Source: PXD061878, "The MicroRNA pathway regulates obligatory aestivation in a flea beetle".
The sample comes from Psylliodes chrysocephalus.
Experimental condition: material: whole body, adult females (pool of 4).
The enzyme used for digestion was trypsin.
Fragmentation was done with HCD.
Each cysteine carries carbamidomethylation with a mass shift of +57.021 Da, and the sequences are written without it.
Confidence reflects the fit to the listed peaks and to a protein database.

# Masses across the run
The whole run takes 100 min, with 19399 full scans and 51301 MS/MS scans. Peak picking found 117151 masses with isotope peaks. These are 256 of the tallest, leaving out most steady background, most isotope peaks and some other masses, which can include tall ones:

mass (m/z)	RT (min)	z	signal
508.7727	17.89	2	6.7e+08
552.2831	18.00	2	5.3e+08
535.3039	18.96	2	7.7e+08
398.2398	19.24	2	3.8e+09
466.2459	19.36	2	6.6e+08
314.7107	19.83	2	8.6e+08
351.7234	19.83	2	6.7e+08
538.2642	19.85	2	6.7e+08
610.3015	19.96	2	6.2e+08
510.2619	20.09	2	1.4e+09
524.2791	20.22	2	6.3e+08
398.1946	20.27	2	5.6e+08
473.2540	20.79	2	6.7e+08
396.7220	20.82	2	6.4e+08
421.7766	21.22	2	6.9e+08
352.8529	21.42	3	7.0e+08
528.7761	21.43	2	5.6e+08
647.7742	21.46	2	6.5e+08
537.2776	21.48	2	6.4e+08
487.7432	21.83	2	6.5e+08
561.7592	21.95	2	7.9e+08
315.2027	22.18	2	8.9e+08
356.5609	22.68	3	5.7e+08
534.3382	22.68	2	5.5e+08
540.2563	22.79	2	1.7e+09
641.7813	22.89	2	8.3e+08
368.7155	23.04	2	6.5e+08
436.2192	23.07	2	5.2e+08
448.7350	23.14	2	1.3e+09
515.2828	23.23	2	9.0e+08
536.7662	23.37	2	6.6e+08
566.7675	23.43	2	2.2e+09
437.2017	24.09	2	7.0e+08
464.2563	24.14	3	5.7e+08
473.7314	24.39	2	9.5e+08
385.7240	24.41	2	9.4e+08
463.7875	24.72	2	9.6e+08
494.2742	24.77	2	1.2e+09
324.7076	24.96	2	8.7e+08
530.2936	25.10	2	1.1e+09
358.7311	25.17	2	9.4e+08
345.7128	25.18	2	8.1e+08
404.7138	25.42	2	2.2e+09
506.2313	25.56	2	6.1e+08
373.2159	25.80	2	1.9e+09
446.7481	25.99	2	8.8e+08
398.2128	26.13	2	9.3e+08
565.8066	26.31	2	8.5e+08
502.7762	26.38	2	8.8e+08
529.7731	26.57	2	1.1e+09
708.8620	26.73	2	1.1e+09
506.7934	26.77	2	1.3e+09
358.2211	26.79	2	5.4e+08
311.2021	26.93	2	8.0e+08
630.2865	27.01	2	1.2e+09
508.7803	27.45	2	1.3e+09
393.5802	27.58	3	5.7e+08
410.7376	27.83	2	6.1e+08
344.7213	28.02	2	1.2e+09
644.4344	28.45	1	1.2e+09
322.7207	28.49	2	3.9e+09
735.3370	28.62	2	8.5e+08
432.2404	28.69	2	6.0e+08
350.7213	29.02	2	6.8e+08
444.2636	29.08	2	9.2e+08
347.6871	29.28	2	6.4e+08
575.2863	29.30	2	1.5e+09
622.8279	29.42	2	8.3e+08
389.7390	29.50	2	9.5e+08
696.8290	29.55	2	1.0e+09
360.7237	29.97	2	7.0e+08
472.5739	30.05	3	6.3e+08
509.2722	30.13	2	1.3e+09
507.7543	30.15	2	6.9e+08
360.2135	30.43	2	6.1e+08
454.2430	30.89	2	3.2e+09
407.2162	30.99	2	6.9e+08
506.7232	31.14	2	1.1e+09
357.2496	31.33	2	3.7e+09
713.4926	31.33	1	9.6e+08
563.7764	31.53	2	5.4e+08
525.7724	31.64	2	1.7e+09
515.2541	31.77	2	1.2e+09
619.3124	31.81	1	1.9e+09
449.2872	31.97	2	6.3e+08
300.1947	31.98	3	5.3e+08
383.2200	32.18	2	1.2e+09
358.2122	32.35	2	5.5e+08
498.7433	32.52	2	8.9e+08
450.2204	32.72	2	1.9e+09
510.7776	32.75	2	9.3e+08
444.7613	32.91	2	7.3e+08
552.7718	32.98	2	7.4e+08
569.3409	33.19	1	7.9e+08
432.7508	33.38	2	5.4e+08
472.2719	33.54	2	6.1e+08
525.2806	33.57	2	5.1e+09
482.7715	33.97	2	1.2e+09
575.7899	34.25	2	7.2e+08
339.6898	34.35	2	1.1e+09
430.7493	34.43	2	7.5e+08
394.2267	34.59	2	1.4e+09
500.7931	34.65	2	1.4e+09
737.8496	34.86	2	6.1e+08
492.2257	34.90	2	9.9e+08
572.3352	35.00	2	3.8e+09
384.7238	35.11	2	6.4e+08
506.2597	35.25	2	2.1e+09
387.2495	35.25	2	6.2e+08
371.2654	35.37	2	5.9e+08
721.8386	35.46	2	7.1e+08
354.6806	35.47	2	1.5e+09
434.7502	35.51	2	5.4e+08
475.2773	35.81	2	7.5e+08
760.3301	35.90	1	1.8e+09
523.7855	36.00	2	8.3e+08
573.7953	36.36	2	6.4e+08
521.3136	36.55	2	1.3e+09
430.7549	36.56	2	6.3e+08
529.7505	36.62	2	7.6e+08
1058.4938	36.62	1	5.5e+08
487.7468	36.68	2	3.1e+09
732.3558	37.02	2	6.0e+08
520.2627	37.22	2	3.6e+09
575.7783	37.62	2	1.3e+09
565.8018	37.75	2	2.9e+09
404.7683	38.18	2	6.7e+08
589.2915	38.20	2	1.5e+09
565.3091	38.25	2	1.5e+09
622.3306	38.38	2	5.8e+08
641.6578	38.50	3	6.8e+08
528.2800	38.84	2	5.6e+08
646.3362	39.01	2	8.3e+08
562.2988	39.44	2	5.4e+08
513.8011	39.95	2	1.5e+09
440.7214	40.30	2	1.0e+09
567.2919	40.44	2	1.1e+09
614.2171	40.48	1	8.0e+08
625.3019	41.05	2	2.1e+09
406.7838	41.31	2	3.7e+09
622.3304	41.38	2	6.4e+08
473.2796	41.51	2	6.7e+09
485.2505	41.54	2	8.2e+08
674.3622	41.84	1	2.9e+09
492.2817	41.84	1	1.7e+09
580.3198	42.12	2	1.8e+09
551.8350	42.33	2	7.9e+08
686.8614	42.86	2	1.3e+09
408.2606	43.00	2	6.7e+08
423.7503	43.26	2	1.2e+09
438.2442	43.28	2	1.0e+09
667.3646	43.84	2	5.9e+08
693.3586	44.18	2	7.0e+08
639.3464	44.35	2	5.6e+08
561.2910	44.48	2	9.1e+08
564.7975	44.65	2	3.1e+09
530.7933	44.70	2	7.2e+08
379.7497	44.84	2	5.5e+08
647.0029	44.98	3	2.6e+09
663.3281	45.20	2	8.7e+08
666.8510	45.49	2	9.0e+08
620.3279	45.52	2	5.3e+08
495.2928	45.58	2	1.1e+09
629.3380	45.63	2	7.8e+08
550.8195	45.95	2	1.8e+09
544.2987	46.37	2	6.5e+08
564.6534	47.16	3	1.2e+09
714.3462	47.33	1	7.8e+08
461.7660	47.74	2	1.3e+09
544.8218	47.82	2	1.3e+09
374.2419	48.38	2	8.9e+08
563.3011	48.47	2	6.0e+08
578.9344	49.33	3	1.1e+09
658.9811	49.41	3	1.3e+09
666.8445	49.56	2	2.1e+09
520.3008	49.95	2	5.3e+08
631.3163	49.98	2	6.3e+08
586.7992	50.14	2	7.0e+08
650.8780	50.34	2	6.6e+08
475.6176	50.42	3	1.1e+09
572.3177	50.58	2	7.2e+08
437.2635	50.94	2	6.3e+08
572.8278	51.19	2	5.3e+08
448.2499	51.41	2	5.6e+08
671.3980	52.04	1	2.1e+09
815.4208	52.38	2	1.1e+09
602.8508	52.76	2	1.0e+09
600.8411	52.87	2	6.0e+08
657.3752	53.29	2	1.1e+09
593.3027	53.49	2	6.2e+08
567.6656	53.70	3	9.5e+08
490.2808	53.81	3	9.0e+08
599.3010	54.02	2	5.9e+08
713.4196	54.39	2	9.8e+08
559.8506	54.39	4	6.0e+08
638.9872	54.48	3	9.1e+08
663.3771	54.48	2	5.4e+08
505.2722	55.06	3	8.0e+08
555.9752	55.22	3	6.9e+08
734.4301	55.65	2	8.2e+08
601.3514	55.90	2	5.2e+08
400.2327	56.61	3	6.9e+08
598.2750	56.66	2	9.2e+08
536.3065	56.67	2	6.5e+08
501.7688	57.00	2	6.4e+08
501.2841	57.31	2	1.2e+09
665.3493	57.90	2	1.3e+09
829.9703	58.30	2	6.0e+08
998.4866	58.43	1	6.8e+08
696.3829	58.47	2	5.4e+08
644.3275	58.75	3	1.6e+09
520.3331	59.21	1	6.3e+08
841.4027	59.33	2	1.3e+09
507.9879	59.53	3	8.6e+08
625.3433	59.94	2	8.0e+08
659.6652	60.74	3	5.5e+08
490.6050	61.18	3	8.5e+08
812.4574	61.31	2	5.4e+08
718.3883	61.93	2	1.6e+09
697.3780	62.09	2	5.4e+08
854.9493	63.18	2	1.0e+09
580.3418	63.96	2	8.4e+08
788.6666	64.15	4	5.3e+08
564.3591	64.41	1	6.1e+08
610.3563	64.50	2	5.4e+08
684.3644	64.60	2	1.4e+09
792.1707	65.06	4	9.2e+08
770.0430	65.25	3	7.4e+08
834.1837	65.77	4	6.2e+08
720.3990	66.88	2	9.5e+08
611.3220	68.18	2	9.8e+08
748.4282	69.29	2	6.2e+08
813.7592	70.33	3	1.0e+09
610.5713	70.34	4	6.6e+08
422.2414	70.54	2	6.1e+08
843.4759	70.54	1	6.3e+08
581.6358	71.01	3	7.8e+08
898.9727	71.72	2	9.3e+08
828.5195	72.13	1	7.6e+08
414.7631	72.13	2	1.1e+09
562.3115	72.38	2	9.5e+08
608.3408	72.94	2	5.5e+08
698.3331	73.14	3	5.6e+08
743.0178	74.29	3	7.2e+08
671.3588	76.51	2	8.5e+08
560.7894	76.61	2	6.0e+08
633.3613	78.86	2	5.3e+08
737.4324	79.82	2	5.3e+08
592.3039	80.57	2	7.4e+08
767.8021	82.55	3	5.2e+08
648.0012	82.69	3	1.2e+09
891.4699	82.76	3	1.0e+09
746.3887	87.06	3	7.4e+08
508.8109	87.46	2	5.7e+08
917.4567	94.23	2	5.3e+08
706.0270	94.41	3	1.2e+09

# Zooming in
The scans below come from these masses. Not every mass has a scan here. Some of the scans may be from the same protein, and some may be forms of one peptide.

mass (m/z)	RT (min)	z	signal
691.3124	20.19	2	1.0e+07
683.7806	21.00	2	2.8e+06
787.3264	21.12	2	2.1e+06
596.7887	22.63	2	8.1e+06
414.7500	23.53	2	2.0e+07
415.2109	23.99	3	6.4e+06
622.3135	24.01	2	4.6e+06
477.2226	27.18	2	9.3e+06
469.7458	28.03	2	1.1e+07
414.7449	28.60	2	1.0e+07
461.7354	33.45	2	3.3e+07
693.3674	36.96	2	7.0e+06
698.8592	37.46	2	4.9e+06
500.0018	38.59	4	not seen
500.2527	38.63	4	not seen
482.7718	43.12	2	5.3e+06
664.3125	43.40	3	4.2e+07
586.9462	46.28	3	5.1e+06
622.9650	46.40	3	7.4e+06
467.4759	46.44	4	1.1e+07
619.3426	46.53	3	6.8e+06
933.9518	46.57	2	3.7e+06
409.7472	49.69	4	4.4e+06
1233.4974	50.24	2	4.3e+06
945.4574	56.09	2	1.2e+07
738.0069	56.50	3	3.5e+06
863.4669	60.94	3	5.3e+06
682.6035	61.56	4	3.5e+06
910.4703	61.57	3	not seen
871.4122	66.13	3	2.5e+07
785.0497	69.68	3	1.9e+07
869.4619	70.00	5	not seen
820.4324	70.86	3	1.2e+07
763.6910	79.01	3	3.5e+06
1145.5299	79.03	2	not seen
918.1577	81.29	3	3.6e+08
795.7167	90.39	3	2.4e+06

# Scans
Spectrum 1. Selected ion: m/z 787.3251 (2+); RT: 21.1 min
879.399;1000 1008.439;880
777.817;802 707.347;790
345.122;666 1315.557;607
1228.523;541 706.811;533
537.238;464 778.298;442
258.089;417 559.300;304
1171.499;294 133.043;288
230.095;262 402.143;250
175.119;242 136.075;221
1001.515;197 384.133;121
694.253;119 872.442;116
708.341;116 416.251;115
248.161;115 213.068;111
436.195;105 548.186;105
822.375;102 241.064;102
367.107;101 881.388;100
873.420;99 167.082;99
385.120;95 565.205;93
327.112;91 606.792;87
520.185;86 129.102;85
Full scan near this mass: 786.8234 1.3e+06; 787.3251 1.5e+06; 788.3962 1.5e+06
Proposed sequence: CPSGYEGDGITCTR with an M+1 precursor, 99%
Source protein: Cartilage oligomeric matrix protein (PSYICH_LOCUS14746, A0A9P0D3E7)
Fragment assignments:
175.119 → y1
436.195 → y3
537.238 → y4
707.347 → y6
822.375 → y7
879.399 → y8
1008.439 → y9
1171.499 → y10
1228.523 → y11
1315.557 → y12
706.811 → y13++
258.089 → b2
345.122 → b3
402.143 → b4
565.205 → b5
694.253 → b6
327.112 → b3-H2O
384.133 → b4-H2O
133.043 → a1
230.095 → a2
777.817 → parent-H2O++
778.298 → parent-NH3++
136.075 → imm Y

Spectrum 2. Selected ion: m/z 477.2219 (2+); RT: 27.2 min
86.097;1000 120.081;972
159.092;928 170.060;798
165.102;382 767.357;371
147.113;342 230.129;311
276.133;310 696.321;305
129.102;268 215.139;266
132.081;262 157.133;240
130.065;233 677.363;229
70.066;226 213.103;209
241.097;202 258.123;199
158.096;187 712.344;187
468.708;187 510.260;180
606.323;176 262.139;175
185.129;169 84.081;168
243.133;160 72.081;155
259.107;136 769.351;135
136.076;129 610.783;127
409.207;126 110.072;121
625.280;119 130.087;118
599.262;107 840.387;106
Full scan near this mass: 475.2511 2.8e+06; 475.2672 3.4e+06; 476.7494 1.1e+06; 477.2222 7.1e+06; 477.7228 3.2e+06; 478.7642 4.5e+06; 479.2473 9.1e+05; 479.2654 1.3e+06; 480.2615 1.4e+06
Proposed sequence: WAADTFDK, 99%
Source protein: Calnexin (PSYICH_LOCUS1713, A0A9P0CJI2)
Fragment assignments:
147.113 → y1
262.139 → y2
409.207 → y3
510.260 → y4
625.280 → y5
696.321 → y6
767.357 → y7
258.123 → b2
129.102 → y1-H2O
130.087 → y1-NH3
230.129 → a2
468.708 → parent-NH3++
84.081 → imm K-NH3
120.081 → imm F
159.092 → imm W

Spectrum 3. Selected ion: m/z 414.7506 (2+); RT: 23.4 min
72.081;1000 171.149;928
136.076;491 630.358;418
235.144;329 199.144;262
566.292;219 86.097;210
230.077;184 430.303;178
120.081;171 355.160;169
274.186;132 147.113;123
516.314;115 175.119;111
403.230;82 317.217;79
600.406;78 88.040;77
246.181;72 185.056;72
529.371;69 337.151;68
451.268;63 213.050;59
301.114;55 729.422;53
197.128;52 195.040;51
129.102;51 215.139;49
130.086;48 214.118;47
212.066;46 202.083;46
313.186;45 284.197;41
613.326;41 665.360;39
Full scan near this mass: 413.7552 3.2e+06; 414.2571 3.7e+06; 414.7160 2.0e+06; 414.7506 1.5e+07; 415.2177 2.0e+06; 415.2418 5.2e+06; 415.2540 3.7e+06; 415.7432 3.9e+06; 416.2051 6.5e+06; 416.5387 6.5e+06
Proposed sequence: VVNLEVR, 99%
Source protein: Cartilage oligomeric matrix protein (PSYICH_LOCUS14746, A0A9P0D3E7)
Fragment assignments:
175.119 → y1
274.186 → y2
403.230 → y3
516.314 → y4
630.358 → y5
729.422 → y6
199.144 → b2
313.186 → b3
613.326 → y5-NH3
171.149 → a2
214.118 → int VN
72.081 → imm V
86.097 → imm L/I

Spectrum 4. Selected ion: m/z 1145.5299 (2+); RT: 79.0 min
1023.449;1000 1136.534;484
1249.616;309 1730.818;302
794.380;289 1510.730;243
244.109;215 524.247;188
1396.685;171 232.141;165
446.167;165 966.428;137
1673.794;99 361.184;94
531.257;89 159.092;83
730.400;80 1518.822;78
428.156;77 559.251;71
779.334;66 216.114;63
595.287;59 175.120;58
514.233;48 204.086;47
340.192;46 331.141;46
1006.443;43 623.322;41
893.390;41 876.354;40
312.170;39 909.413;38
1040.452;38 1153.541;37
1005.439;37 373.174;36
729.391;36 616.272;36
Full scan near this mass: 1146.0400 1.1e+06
Proposed sequence: GWSDIGYNFLIGGDGNVYEGR with an M+1 precursor, 99%
Source protein: Peptidoglycan-recognition protein (PSYICH_LOCUS2954, A0A9P0G931)
Fragment assignments:
175.120 → y1
232.141 → y2
361.184 → y3
524.247 → y4
623.322 → y5
794.380 → y7
909.413 → y8
966.428 → y9
1023.449 → y10
1136.534 → y11
1249.616 → y12
1396.685 → y13
1510.730 → y14
1673.794 → y15
1730.818 → y16
244.109 → b2
331.141 → b3
446.167 → b4
559.251 → b5
616.272 → b6
779.334 → b7
1040.452 → b9
1153.541 → b10
1005.439 → y10-H2O
428.156 → b4-H2O
876.354 → b8-NH3
216.114 → a2
531.257 → a5
373.174 → int SDIG
159.092 → imm W
1006.443 → y10-H2O isotope

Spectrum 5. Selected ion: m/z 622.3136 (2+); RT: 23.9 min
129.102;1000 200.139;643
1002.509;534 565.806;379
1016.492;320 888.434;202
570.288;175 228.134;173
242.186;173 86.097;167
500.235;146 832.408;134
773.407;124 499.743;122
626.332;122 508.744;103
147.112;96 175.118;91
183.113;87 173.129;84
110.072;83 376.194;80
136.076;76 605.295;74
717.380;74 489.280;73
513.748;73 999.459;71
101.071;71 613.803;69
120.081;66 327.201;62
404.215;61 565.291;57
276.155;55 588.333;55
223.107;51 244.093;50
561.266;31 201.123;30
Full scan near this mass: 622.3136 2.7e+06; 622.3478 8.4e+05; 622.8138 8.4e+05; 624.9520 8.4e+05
Proposed sequence: NIQDFHINSR, 99%
Source protein: Peptidoglycan-recognition protein (PSYICH_LOCUS2954, A0A9P0G931)
Fragment assignments:
175.118 → y1
376.194 → y3
489.280 → y4
626.332 → y5
773.407 → y6
888.434 → y7
1016.492 → y8
508.744 → y8++
565.291 → y9++
228.134 → b2
999.459 → y8-NH3
499.743 → y8-H2O++
500.235 → y8-NH3++
200.139 → a2
613.803 → parent-NH3++
244.093 → int QD
86.097 → imm L/I
101.071 → imm Q
110.072 → imm H
120.081 → imm F

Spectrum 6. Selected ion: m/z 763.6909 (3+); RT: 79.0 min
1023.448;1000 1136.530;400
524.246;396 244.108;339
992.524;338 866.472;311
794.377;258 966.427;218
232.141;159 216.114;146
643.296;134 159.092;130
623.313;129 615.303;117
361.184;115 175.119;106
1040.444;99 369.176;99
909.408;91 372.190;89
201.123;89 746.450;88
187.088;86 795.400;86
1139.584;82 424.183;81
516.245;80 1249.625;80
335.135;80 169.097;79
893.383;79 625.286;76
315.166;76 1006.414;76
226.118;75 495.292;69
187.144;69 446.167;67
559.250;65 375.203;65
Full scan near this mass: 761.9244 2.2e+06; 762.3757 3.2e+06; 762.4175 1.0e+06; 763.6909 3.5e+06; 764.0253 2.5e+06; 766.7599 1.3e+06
Proposed sequence: GWSDIGYNFLIGGDGNVYEGR, 99%
Source protein: Peptidoglycan-recognition protein (PSYICH_LOCUS2954, A0A9P0G931)
Fragment assignments:
175.119 → y1
232.141 → y2
361.184 → y3
524.246 → y4
623.313 → y5
794.377 → y7
909.408 → y8
966.427 → y9
1023.448 → y10
1136.530 → y11
1249.625 → y12
244.108 → b2
446.167 → b4
559.250 → b5
893.383 → b8
1040.444 → b9
1006.414 → y10-NH3
216.114 → a2
335.135 → int GYN
375.203 → int NFL
159.092 → imm W

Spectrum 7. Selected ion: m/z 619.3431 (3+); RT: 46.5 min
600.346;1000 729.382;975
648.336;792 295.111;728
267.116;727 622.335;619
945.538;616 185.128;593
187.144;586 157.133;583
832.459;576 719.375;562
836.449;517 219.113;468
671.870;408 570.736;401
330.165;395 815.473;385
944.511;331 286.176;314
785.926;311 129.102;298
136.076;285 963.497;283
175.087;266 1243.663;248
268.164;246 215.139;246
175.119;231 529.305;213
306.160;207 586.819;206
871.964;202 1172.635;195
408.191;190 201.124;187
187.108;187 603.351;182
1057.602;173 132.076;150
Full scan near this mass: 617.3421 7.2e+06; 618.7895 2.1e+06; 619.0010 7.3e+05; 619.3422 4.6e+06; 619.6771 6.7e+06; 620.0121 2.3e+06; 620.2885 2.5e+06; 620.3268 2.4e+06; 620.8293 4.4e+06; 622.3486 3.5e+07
Proposed sequence: LATLDVADLESKPQLSR, 99%
Source protein: Casein kinase substrate phosphoprotein PP28 domain-containing protein (PSYICH_LOCUS4102, A0A9P0GAP0)
Fragment assignments:
175.119 → y1
600.346 → y5
815.473 → y7
944.511 → y8
1057.602 → y9
529.305 → y9++
1172.635 → y10
586.819 → y10++
1243.663 → y11
622.335 → y11++
671.870 → y12++
729.382 → y13++
785.926 → y14++
836.449 → y15++
871.964 → y16++
185.128 → b2
286.176 → b3
268.164 → b3-H2O
157.133 → a2
187.144 → int TL-CO
201.124 → int LS
215.139 → int TL
330.165 → int TLD

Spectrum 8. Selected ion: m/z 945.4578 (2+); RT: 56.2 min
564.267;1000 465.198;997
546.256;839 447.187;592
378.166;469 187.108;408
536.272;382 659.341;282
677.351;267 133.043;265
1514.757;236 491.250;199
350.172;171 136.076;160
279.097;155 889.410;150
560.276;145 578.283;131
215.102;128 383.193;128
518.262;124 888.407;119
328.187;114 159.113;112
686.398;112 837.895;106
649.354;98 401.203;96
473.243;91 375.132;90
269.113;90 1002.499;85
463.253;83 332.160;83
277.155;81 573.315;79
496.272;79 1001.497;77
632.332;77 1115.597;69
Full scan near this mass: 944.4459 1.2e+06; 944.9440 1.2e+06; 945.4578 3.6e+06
Proposed sequence: DVCPTN[+0.9840]SLIYQTDFSK with an M+1 precursor, 35% / DVCPTNSLIYQTDFSK with an M+2 precursor, 10%
A deamidated peptide is hard to tell from a heavier isotope of the unmodified one.
Source protein: Cartilage oligomeric matrix protein (PSYICH_LOCUS14746, A0A9P0D3E7), if the peptide is right
Fragment assignments, taking the likeliest candidate:
888.407 → y7
1001.497 → y8
1514.757 → y13
837.895 → y14++
215.102 → b2
375.132 → b3
187.108 → a2
133.043 → imm C(cam)
136.076 → imm Y
889.410 → y7 isotope
1002.499 → y8 isotope

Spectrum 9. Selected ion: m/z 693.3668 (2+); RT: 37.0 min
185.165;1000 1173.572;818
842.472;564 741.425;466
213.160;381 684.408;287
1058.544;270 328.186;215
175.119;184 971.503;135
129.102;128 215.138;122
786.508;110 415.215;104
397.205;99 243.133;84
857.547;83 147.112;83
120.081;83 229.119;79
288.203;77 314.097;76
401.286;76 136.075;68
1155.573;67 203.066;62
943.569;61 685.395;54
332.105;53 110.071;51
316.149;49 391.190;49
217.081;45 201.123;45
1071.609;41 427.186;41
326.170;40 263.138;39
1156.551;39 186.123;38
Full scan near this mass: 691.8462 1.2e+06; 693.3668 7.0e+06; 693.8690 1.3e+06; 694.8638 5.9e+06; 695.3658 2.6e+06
Proposed sequence: VIDSETGPGEILR, 99%
Source protein: Cartilage oligomeric matrix protein (PSYICH_LOCUS14746, A0A9P0D3E7)
Fragment assignments:
175.119 → y1
288.203 → y2
401.286 → y3
684.408 → y6
741.425 → y7
842.472 → y8
1058.544 → y10
1173.572 → y11
213.160 → b2
328.186 → b3
415.215 → b4
1155.573 → y11-H2O
1156.551 → y11-NH3
397.205 → b4-H2O
185.165 → a2
201.123 → int ID-CO
203.066 → int DS
215.138 → int EI-CO
217.081 → int SE
229.119 → int ID
243.133 → int EI
316.149 → int IDS

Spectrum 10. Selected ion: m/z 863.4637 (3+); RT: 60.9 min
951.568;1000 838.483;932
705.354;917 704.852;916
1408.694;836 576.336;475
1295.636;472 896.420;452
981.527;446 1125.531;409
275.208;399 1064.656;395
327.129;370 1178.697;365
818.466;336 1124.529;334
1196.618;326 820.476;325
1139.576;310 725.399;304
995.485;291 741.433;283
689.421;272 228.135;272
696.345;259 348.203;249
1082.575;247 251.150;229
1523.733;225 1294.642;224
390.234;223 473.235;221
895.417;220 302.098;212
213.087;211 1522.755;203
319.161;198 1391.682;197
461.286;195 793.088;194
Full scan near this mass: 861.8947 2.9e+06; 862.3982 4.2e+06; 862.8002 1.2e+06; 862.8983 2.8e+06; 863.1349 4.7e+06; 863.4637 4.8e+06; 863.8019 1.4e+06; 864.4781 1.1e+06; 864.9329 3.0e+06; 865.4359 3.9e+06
Proposed sequence: LPHLYTLILNPDNTYEISVDKK with an M+2 precursor, 90% / LPHLYTLILN[+0.9840]PDNTYEISVDKK with an M+1 precursor, 5%
A deamidated peptide is hard to tell from a heavier isotope of the unmodified one.
Source protein: Calnexin (PSYICH_LOCUS1713, A0A9P0CJI2)
Fragment assignments, taking the likeliest candidate:
275.208 → y2
390.234 → y3
576.336 → y5
689.421 → y6
818.466 → y7
981.527 → y8
1082.575 → y9
1196.618 → y10
1408.694 → y12
704.852 → y12++
348.203 → b3
461.286 → b4
725.399 → b6
838.483 → b7
951.568 → b8
1064.656 → b9
1178.697 → b10
1391.682 → y12-NH3
696.345 → y12-NH3++
820.476 → b7-H2O
213.087 → int PD
228.135 → int LN
251.150 → int HL
327.129 → int NPD
705.354 → y12++ isotope

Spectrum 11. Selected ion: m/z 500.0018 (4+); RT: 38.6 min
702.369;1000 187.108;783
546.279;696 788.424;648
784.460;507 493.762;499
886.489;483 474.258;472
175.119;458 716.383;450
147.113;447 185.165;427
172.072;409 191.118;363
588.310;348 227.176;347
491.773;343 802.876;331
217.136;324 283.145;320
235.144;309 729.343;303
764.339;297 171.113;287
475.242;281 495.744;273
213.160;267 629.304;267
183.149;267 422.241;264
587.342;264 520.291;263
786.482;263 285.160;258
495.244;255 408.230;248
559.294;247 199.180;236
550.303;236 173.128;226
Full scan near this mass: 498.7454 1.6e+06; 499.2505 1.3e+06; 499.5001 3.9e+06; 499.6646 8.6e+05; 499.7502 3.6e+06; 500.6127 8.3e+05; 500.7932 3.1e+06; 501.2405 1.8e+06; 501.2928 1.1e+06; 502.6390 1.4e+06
Proposed sequence: KVYFAEHFDDLAHFQK with an M+2 precursor, 65%
Source protein: Calnexin (PSYICH_LOCUS1713, A0A9P0CJI2), if the peptide is right
Fragment assignments:
147.113 → y1
422.241 → y3
559.294 → y4
187.108 → y4+++
629.304 → y10++
729.343 → y12++
802.876 → y13++
520.291 → b4-H2O
495.244 → parent-NH3++++

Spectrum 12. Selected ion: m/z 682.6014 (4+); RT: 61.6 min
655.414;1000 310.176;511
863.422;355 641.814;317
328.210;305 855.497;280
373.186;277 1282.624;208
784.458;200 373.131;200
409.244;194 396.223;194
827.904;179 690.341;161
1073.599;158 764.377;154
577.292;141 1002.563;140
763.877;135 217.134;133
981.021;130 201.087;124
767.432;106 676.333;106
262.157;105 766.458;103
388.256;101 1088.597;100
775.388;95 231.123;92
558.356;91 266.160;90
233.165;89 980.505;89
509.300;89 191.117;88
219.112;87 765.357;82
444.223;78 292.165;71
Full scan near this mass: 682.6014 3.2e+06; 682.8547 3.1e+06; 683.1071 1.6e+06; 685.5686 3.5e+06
Proposed sequence: KHPQLYWEAEPFQAFAEPGIQIK, 99%
Source protein: Cartilage oligomeric matrix protein (PSYICH_LOCUS14746, A0A9P0D3E7)
Fragment assignments:
388.256 → y3
558.356 → y5
655.414 → y6
328.210 → y6++
784.458 → y7
855.497 → y8
1002.563 → y9
1073.599 → y10
266.160 → b2
577.292 → b9++
1282.624 → b10
641.814 → b10++
690.341 → b11++
763.877 → b12++
827.904 → b13++
863.422 → b14++
191.117 → int AF-CO
201.087 → int EA
219.112 → int AF
373.186 → int PFQ
396.223 → int PGIQ
444.223 → int PFQA
764.377 → b12++ isotope

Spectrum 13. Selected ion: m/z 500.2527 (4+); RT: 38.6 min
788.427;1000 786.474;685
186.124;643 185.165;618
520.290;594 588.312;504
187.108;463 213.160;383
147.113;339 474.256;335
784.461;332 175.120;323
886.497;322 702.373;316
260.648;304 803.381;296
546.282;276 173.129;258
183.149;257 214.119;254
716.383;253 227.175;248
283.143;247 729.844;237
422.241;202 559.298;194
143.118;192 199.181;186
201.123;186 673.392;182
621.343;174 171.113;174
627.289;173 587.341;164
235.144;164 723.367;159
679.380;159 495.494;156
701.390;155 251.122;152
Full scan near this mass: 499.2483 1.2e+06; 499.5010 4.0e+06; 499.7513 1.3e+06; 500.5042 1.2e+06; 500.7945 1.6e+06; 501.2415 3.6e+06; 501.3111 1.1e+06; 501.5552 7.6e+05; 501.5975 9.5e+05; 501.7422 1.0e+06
Proposed sequence: unknown

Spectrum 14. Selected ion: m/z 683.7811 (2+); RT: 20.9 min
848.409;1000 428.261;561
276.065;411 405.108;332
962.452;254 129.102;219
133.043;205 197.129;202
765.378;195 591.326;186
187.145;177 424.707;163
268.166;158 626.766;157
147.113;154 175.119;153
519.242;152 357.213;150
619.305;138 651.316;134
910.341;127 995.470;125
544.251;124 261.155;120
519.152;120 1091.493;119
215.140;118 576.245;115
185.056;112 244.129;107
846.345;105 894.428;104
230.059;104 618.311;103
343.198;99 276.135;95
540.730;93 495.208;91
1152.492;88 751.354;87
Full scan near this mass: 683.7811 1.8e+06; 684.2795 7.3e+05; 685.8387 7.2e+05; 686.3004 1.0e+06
Proposed sequence: CDENPCYPGVR, 99%
Source protein: Cartilage oligomeric matrix protein (PSYICH_LOCUS14746, A0A9P0D3E7)
Fragment assignments:
175.119 → y1
428.261 → y4
591.326 → y5
751.354 → y6
848.409 → y7
424.707 → y7++
962.452 → y8
1091.493 → y9
276.065 → b2
405.108 → b3
519.152 → b4
133.043 → a1

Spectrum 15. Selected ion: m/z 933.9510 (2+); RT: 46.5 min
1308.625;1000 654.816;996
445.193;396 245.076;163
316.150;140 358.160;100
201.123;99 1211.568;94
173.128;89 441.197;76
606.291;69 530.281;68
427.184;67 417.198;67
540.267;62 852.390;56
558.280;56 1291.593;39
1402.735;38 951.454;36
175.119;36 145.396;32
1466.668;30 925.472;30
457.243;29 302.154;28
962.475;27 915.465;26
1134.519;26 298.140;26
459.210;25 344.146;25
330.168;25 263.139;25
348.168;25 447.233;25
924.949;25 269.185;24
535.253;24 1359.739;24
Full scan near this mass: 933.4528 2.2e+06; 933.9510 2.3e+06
Proposed sequence: TVDEIPPYVTQSTMER with an M+1 precursor, 90%
Source protein: Uncharacterized protein (PSYICH_LOCUS3254, A0A9P0CIW5)
Fragment assignments:
175.119 → y1
852.390 → y7
951.454 → y8
1211.568 → y10
606.291 → y10++
1308.625 → y11
654.816 → y11++
201.123 → b2
316.150 → b3
445.193 → b4
558.280 → b5
1291.593 → y11-NH3
298.140 → b3-H2O
427.184 → b4-H2O
540.267 → b5-H2O
173.128 → a2
417.198 → a4
530.281 → a5
245.076 → int DE
263.139 → int YV
344.146 → int VDE
358.160 → int DEI
457.243 → int PPYV

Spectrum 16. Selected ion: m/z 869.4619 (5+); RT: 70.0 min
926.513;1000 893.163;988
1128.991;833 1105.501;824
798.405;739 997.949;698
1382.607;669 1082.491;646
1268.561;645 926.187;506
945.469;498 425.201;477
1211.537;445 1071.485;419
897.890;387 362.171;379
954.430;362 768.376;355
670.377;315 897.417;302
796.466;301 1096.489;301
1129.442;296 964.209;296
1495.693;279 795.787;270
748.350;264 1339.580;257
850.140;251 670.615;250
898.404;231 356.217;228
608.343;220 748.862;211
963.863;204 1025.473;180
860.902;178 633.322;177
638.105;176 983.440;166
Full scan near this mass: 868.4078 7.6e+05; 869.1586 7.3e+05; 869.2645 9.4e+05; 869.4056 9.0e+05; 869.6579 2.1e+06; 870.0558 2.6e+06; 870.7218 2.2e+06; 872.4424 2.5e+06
Proposed sequence: HAAISAHLSKPFVFADKPLILQYEVLLQEGQECGGAYLK with an M+2 precursor, 85%
Source protein: Calnexin (PSYICH_LOCUS1713, A0A9P0CJI2)
Fragment assignments:
608.343 → y6
768.376 → y7
897.417 → y8
1025.473 → y9
1082.491 → y10
1211.537 → y11
1339.580 → y12
795.787 → b22+++
850.140 → b23+++
893.163 → b24+++
926.187 → b25+++
963.863 → b26+++
926.513 → b25+++ isotope

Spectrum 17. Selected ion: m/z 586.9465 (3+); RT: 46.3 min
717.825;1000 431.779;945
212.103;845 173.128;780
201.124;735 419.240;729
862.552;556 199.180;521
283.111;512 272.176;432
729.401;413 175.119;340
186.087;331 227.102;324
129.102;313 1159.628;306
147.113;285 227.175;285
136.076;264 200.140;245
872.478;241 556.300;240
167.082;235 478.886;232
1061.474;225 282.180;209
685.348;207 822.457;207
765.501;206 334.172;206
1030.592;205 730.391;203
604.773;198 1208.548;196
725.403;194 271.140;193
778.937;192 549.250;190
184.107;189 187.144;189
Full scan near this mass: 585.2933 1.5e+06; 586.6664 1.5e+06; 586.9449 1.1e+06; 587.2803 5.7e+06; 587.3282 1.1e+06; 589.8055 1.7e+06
Proposed sequence: IPNPEFFNDEHPFR, 99%
Source protein: Calnexin (PSYICH_LOCUS1713, A0A9P0CJI2)
Fragment assignments:
175.119 → y1
419.240 → y3
556.300 → y4
685.348 → y5
1061.474 → y8
1208.548 → y9
604.773 → y9++
717.825 → y11++
478.886 → y11+++
549.250 → y13+++
334.172 → y5-H2O++

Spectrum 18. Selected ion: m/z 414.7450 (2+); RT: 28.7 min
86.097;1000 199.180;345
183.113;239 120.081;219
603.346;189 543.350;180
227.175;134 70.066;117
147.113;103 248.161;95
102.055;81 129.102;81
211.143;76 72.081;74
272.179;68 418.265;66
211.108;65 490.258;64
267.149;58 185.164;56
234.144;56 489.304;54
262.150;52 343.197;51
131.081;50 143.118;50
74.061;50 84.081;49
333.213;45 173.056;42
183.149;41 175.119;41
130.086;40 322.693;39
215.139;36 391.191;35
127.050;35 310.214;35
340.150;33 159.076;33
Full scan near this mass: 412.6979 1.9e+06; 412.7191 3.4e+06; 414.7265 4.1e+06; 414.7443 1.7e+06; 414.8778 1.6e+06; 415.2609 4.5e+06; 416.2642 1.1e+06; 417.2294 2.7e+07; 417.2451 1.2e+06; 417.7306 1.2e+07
Proposed sequence: GDIPLVSK, 99%
Source protein: Cartilage oligomeric matrix protein (PSYICH_LOCUS14746, A0A9P0D3E7)
Fragment assignments:
147.113 → y1
234.144 → y2
333.213 → y3
543.350 → y5
272.179 → y5++
173.056 → b2
129.102 → y1-H2O
130.086 → y1-NH3
215.139 → y4-NH3++
183.149 → int IP-CO
211.143 → int IP
310.214 → int PLV
70.066 → imm P
72.081 → imm V
84.081 → imm K-NH3
86.097 → imm L/I

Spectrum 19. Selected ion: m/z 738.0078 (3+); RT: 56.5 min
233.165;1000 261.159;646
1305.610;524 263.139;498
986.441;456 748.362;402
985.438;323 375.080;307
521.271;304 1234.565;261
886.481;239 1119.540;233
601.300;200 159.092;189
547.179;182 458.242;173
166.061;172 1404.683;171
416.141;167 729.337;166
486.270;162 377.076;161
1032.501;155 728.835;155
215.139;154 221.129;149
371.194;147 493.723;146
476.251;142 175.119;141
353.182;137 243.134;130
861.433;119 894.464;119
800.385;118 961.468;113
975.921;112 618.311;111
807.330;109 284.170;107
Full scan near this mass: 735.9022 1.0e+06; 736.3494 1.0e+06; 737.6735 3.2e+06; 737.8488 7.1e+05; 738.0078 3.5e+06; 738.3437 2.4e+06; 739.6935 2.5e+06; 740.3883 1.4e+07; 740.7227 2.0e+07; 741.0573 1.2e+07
Proposed sequence: IFDGDQMVADSGNLFDTTHK with an M+1 precursor, 99%
Source protein: Cartilage oligomeric matrix protein (PSYICH_LOCUS14746, A0A9P0D3E7)
Fragment assignments:
284.170 → y2
486.270 → y4
601.300 → y5
748.362 → y6
861.433 → y7
1032.501 → y9
1119.540 → y10
1234.565 → y11
1305.610 → y12
1404.683 → y13
975.921 → y18++
261.159 → b2
807.330 → b7
233.165 → a2
416.141 → int DGDQ

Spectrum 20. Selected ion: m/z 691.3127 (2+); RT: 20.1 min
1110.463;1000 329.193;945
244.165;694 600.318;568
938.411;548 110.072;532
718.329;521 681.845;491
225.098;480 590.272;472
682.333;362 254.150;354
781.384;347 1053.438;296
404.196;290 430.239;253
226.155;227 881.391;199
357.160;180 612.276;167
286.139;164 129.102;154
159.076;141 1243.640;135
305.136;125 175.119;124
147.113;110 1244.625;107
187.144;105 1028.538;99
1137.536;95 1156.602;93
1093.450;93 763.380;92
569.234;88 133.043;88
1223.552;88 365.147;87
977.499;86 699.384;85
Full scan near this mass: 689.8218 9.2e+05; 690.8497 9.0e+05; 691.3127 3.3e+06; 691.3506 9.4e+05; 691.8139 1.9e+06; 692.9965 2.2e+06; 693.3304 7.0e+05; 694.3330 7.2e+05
Proposed sequence: GTIGDGYQCTPGR, 99%
Source protein: Cartilage oligomeric matrix protein (PSYICH_LOCUS14746, A0A9P0D3E7)
Fragment assignments:
175.119 → y1
329.193 → y3
430.239 → y4
590.272 → y5
718.329 → y6
881.391 → y7
938.411 → y8
1110.463 → y10
1223.552 → y11
612.276 → y11++
159.076 → b2
1053.438 → b10
254.150 → b3-H2O
244.165 → a3
286.139 → int IGD
133.043 → imm C(cam)

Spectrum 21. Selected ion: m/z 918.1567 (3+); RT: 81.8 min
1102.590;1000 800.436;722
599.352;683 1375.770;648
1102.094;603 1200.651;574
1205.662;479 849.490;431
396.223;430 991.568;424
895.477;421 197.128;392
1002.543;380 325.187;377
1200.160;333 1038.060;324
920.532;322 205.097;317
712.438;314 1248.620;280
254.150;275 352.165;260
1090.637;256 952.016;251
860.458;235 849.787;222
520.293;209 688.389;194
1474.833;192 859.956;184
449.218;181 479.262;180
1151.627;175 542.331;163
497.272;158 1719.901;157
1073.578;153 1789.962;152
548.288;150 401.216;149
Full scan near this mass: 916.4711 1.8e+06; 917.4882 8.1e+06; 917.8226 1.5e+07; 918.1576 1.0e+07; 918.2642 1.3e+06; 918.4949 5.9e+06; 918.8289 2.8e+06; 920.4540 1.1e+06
Proposed sequence: none found

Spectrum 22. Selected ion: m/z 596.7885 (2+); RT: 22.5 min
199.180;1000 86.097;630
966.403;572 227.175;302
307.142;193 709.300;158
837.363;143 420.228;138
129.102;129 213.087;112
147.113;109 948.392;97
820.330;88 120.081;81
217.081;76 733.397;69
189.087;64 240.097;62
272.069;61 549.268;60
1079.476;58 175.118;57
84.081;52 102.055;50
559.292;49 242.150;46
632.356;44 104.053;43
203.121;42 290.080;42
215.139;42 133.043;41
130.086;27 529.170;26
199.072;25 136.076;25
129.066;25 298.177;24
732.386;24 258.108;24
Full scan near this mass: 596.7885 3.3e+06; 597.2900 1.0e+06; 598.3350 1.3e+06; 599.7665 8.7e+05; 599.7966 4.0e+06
Proposed sequence: LIEQCELCK, 99%
Source protein: Cartilage oligomeric matrix protein (PSYICH_LOCUS14746, A0A9P0D3E7)
Fragment assignments:
147.113 → y1
307.142 → y2
420.228 → y3
549.268 → y4
709.300 → y5
837.363 → y6
966.403 → y7
1079.476 → y8
227.175 → b2
129.102 → y1-H2O
130.086 → y1-NH3
820.330 → y6-NH3
948.392 → y7-H2O
199.180 → a2
240.097 → int EQ-H2O
258.108 → int EQ
272.069 → int CE-H2O
290.080 → int CE
84.081 → imm K-NH3
86.097 → imm L/I
102.055 → imm E
133.043 → imm C(cam)

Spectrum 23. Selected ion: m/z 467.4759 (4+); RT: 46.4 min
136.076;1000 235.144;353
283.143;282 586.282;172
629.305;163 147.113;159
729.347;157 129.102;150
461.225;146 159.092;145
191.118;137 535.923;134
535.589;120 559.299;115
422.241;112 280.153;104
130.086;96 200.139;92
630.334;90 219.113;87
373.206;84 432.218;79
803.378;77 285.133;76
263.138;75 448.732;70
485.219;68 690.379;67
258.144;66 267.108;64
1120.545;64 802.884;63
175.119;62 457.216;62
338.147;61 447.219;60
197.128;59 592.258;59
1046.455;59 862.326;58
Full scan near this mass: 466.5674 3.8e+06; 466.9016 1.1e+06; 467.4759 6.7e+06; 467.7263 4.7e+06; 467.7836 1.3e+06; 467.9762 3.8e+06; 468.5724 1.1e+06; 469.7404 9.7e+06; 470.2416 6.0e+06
Proposed sequence: VYFAEHFDDLAHFQK, 99%
Source protein: Calnexin (PSYICH_LOCUS1713, A0A9P0CJI2)
Fragment assignments:
147.113 → y1
422.241 → y3
559.299 → y4
280.153 → y4++
630.334 → y5
1120.545 → y9
629.305 → y10++
729.347 → y12++
802.884 → y13++
535.589 → y13+++
263.138 → b2
129.102 → y1-H2O
130.086 → y1-NH3
258.144 → y2-NH3
235.144 → a2
191.118 → int FA-CO
219.113 → int FA
267.108 → int EH
285.133 → int HF
338.147 → int AEH
485.219 → int FAEH
136.076 → imm Y
535.923 → y13+++ isotope
803.378 → y13++ isotope

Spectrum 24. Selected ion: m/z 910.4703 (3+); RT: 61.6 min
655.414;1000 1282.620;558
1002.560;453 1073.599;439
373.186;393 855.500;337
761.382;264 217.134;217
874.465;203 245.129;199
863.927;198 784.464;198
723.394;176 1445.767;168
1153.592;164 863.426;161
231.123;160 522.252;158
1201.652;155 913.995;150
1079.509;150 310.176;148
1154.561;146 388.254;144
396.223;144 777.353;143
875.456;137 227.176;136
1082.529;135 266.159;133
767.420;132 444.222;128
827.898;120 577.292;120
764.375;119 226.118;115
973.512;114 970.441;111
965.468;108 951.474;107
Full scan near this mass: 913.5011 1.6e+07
Proposed sequence: KHPQLYWEAEPFQAFAEPGIQIK with an M+2 precursor, 99%
Source protein: Cartilage oligomeric matrix protein (PSYICH_LOCUS14746, A0A9P0D3E7)
Fragment assignments:
388.254 → y3
655.414 → y6
784.464 → y7
855.500 → y8
1002.560 → y9
1073.599 → y10
1201.652 → y11
1445.767 → y13
723.394 → y13++
266.159 → b2
767.420 → b6
1082.529 → b8
1153.592 → b9
577.292 → b9++
1282.620 → b10
827.898 → b13++
863.426 → b14++
217.134 → int PF-CO
226.118 → int PQ
245.129 → int PF
373.186 → int PFQ
396.223 → int PGIQ
444.222 → int PFQA
863.927 → b14++ isotope

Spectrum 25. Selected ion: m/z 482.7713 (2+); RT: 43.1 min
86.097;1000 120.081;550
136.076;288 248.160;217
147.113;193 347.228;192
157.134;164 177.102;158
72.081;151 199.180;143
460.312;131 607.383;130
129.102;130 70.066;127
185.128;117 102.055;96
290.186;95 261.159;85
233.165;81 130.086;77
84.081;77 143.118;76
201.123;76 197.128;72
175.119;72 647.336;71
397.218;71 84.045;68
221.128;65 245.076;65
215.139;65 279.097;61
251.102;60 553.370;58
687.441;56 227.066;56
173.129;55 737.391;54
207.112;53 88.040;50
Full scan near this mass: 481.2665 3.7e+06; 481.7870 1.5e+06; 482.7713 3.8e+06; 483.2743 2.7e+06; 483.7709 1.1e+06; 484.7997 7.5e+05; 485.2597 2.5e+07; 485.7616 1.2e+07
Proposed sequence: EDLFIVTK, 99%
Source protein: NADP-dependent oxidoreductase domain-containing protein (PSYICH_LOCUS969, A0A9P0CES4)
Fragment assignments:
147.113 → y1
248.160 → y2
347.228 → y3
460.312 → y4
607.383 → y5
245.076 → b2
129.102 → y1-H2O
130.086 → y1-NH3
227.066 → b2-H2O
102.055 → a1
173.129 → int VT-CO
201.123 → int VT
233.165 → int LF-CO
261.159 → int LF
72.081 → imm V
84.045 → imm E-H2O
84.081 → imm K-NH3
86.097 → imm L/I
88.040 → imm D
120.081 → imm F

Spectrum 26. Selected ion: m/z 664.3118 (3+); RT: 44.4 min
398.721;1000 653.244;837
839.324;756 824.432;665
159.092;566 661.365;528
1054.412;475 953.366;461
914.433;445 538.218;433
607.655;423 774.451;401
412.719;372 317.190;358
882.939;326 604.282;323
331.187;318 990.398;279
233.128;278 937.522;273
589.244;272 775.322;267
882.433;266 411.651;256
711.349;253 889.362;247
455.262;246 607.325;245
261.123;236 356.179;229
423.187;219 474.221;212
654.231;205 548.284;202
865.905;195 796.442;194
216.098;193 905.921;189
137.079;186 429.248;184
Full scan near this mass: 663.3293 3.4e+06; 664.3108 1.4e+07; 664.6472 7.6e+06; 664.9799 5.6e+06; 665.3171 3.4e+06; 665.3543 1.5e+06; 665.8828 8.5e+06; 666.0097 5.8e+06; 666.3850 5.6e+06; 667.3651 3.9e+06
Proposed sequence: unknown

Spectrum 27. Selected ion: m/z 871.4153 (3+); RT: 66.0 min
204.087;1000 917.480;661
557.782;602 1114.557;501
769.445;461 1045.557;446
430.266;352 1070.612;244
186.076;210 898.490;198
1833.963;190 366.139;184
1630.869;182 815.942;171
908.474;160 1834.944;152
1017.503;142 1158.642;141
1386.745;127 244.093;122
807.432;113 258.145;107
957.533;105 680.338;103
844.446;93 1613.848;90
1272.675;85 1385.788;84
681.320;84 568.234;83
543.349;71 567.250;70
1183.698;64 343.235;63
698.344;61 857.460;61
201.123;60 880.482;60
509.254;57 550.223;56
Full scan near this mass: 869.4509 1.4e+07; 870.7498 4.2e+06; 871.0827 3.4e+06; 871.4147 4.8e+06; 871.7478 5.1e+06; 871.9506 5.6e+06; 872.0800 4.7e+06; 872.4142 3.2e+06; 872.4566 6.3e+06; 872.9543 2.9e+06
Proposed sequence: SIGICMIGN[+0.9840]FQSSTPPSNQMEALK with an M+1 precursor, 25% / SIGICMIGNFQSSTPPSNQMEALK with an M+2 precursor, 25% / SIGICMIGNFQ[+0.9840]SSTPPSNQMEALK with an M+1 precursor, 10%
A deamidated peptide is hard to tell from a heavier isotope of the unmodified one.
Source protein: Peptidoglycan-recognition protein (PSYICH_LOCUS2954, A0A9P0G931), if the peptide is right
Fragment assignments, taking the likeliest candidate:
1017.503 → y9
509.254 → y9++
1114.557 → y10
557.782 → y10++
201.123 → b2
258.145 → b3

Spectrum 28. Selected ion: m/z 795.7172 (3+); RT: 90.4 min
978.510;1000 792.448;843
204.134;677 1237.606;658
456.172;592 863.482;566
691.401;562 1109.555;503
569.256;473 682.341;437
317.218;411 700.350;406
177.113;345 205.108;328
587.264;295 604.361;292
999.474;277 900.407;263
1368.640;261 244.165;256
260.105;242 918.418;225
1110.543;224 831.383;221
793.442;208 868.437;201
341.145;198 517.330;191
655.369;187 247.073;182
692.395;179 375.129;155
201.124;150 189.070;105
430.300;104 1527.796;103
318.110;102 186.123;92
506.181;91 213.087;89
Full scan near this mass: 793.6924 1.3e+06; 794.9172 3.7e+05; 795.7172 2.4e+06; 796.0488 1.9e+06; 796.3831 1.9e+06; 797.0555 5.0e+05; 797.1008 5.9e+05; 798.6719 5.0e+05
Proposed sequence: ETQDLLMSVMGAMDATSSSLLGK, 99%
Source protein: Protein stoned-B (PSYICH_LOCUS9010, A0A9P0CV24)
Fragment assignments:
204.134 → y2
317.218 → y3
430.300 → y4
517.330 → y5
604.361 → y6
691.401 → y7
792.448 → y8
863.482 → y9
978.510 → y10
1109.555 → y11
1237.606 → y13
1368.640 → y14
587.264 → b5
700.350 → b6
831.383 → b7
918.418 → b8
186.123 → y2-H2O
213.087 → b2-H2O
341.145 → b3-H2O
456.172 → b4-H2O
569.256 → b5-H2O
682.341 → b6-H2O
900.407 → b8-H2O
999.474 → b9-H2O
189.070 → int MG
201.124 → int SL
247.073 → int MD
260.105 → int MGA
318.110 → int AMD

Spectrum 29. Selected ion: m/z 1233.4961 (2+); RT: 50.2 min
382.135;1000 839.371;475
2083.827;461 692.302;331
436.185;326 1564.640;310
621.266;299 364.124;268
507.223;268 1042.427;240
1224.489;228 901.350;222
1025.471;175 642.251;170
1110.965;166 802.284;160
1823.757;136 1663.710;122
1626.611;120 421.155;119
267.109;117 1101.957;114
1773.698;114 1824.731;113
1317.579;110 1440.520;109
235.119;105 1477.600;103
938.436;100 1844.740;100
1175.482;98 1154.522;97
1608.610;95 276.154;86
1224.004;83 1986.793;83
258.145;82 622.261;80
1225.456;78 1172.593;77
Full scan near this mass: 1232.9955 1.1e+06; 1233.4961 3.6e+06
Proposed sequence: no confident match

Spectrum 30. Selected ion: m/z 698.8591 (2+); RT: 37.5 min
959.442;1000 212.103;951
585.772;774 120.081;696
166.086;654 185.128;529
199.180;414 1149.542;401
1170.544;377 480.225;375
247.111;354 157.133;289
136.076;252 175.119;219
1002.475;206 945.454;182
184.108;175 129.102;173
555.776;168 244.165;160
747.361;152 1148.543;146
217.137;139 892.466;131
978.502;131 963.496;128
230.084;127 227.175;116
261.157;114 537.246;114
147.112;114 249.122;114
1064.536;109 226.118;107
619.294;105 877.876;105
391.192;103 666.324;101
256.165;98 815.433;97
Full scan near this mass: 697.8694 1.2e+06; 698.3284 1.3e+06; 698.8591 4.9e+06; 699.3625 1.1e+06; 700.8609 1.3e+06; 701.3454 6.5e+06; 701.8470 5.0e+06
Proposed sequence: LIPNPDQLDTDR, 99%
Source protein: Cartilage oligomeric matrix protein (PSYICH_LOCUS14746, A0A9P0D3E7)
Fragment assignments:
175.119 → y1
391.192 → y3
747.361 → y6
959.442 → y8
480.225 → y8++
537.246 → y9++
1170.544 → y10
585.772 → y10++
227.175 → b2
199.180 → a2

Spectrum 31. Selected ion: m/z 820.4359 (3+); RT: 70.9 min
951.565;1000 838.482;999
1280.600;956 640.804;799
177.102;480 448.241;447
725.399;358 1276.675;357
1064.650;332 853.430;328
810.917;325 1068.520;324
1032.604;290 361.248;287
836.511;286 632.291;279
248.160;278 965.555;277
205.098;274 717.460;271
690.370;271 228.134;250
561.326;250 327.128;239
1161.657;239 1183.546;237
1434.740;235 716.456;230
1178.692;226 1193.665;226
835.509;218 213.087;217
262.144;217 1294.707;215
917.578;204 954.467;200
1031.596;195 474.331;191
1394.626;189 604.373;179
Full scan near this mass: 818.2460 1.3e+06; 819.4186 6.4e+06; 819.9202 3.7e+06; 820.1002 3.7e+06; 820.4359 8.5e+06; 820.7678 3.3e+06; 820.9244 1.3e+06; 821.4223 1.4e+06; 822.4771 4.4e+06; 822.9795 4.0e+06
Proposed sequence: LPHLYTLILNPDNTYEISVDK with an M+1 precursor, 99%
Source protein: Calnexin (PSYICH_LOCUS1713, A0A9P0CJI2)
Fragment assignments:
448.241 → y4
561.326 → y5
690.370 → y6
853.430 → y7
1068.520 → y9
1183.546 → y10
1280.600 → y11
640.804 → y11++
810.917 → y14++
725.399 → b6
838.482 → b7
951.565 → b8
1064.650 → b9
1178.692 → b10
632.291 → y11-NH3++
1161.657 → b10-NH3
213.087 → int PD
228.134 → int LN
327.128 → int NPD

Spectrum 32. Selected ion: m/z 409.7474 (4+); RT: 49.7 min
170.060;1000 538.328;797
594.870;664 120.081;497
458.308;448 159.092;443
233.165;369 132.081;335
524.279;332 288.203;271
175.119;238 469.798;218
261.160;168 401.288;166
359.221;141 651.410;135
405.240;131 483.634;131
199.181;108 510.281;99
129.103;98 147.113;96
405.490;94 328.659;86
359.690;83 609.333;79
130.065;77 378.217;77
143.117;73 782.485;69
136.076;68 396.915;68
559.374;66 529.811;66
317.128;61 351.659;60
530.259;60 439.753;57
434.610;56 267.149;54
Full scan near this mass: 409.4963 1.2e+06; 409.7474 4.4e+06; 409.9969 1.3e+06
Proposed sequence: WFLIHRPNIGLIR with an M+1 precursor, 99%
Source protein: Cartilage oligomeric matrix protein (PSYICH_LOCUS14746, A0A9P0D3E7)
Fragment assignments:
175.119 → y1
288.203 → y2
401.288 → y3
458.308 → y4
782.485 → y7
469.798 → y8++
538.328 → y9++
359.221 → y9+++
594.870 → y10++
396.915 → y10+++
651.410 → y11++
434.610 → y11+++
483.634 → y12+++
529.811 → y9-NH3++
524.279 → b8-NH3++
609.333 → b10-NH3++
405.240 → parent-NH3++++
233.165 → int FL-CO
261.160 → int FL
120.081 → imm F
159.092 → imm W
405.490 → parent-NH3++++ isotope

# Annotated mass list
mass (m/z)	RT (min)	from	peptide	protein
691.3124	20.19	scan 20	GTIGDGYQCTPGR	Cartilage oligomeric matrix protein (A0A9P0D3E7)
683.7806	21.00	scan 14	CDENPCYPGVR	Cartilage oligomeric matrix protein (A0A9P0D3E7)
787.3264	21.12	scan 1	CPSGYEGDGITCTR with an M+1 precursor	Cartilage oligomeric matrix protein (A0A9P0D3E7)
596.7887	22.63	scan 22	LIEQCELCK	Cartilage oligomeric matrix protein (A0A9P0D3E7)
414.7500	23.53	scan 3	VVNLEVR	Cartilage oligomeric matrix protein (A0A9P0D3E7)
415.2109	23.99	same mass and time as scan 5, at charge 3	NIQDFHINSR	Peptidoglycan-recognition protein (A0A9P0G931)
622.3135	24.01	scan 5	NIQDFHINSR	Peptidoglycan-recognition protein (A0A9P0G931)
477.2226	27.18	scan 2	WAADTFDK	Calnexin (A0A9P0CJI2)
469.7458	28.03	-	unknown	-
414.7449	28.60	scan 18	GDIPLVSK	Cartilage oligomeric matrix protein (A0A9P0D3E7)
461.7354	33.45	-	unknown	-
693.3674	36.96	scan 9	VIDSETGPGEILR	Cartilage oligomeric matrix protein (A0A9P0D3E7)
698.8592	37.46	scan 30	LIPNPDQLDTDR	Cartilage oligomeric matrix protein (A0A9P0D3E7)
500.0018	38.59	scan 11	KVYFAEHFDDLAHFQK with an M+2 precursor (uncertain)	Calnexin (A0A9P0CJI2), if the peptide is right
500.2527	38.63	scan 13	unknown	-
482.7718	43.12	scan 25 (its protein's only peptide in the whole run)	EDLFIVTK	NADP-dependent oxidoreductase domain-containing protein (A0A9P0CES4) (rests on one peptide)
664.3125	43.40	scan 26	unknown	-
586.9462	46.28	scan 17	IPNPEFFNDEHPFR	Calnexin (A0A9P0CJI2)
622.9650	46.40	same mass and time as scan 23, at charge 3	VYFAEHFDDLAHFQK	Calnexin (A0A9P0CJI2)
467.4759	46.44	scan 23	VYFAEHFDDLAHFQK	Calnexin (A0A9P0CJI2)
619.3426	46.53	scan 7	LATLDVADLESKPQLSR	Casein kinase substrate phosphoprotein PP28 domain-containing protein (A0A9P0GAP0)
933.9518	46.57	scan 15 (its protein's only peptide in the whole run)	TVDEIPPYVTQSTMER with an M+1 precursor	Uncharacterized protein (A0A9P0CIW5) (rests on one peptide)
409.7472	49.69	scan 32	WFLIHRPNIGLIR with an M+1 precursor	Cartilage oligomeric matrix protein (A0A9P0D3E7)
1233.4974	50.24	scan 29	unknown	-
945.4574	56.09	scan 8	DVCPTN[+0.9840]SLIYQTDFSK with an M+1 precursor (only a guess)	Cartilage oligomeric matrix protein (A0A9P0D3E7), if the peptide is right
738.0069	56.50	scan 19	IFDGDQMVADSGNLFDTTHK with an M+1 precursor	Cartilage oligomeric matrix protein (A0A9P0D3E7)
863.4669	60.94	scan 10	LPHLYTLILNPDNTYEISVDKK with an M+2 precursor	Calnexin (A0A9P0CJI2)
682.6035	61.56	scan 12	KHPQLYWEAEPFQAFAEPGIQIK	Cartilage oligomeric matrix protein (A0A9P0D3E7)
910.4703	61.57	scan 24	KHPQLYWEAEPFQAFAEPGIQIK with an M+2 precursor	Cartilage oligomeric matrix protein (A0A9P0D3E7)
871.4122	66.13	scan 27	SIGICMIGN[+0.9840]FQSSTPPSNQMEALK with an M+1 precursor (only a guess)	Peptidoglycan-recognition protein (A0A9P0G931), if the peptide is right
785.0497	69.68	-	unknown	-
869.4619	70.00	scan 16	HAAISAHLSKPFVFADKPLILQYEVLLQEGQECGGAYLK with an M+2 precursor	Calnexin (A0A9P0CJI2)
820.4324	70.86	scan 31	LPHLYTLILNPDNTYEISVDK with an M+1 precursor	Calnexin (A0A9P0CJI2)
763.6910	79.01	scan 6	GWSDIGYNFLIGGDGNVYEGR	Peptidoglycan-recognition protein (A0A9P0G931)
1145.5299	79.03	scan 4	GWSDIGYNFLIGGDGNVYEGR with an M+1 precursor	Peptidoglycan-recognition protein (A0A9P0G931)
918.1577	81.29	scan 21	unknown	-
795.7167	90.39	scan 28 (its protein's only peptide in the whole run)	ETQDLLMSVMGAMDATSSSLLGK	Protein stoned-B (A0A9P0CV24) (rests on one peptide)

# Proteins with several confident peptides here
- Scans 1, 3, 9, 12, 14, 18, 19, 20, 22, 24, 30 and 32: 11 peptides of Cartilage oligomeric matrix protein (PSYICH_LOCUS14746, A0A9P0D3E7). These scans cover residues 240-247, 263-269, 284-292, 329-341, 343-353, 366-379, 741-752, 907-942, 975-987 and 990-1009 of its 1068 residues. Scan 8 may belong here too.
- Scans 2, 10, 16, 17, 23 and 31: 6 peptides of Calnexin (PSYICH_LOCUS1713, A0A9P0CJI2). These scans cover residues 53-67, 114-152, 221-242, 389-402 and 437-444 of its 582 residues. Scan 11 may belong here too.
- Scans 4, 5 and 6: 2 peptides of Peptidoglycan-recognition protein (PSYICH_LOCUS2954, A0A9P0G931). These scans cover residues 74-104 of its 192 residues. Scan 27 may belong here too.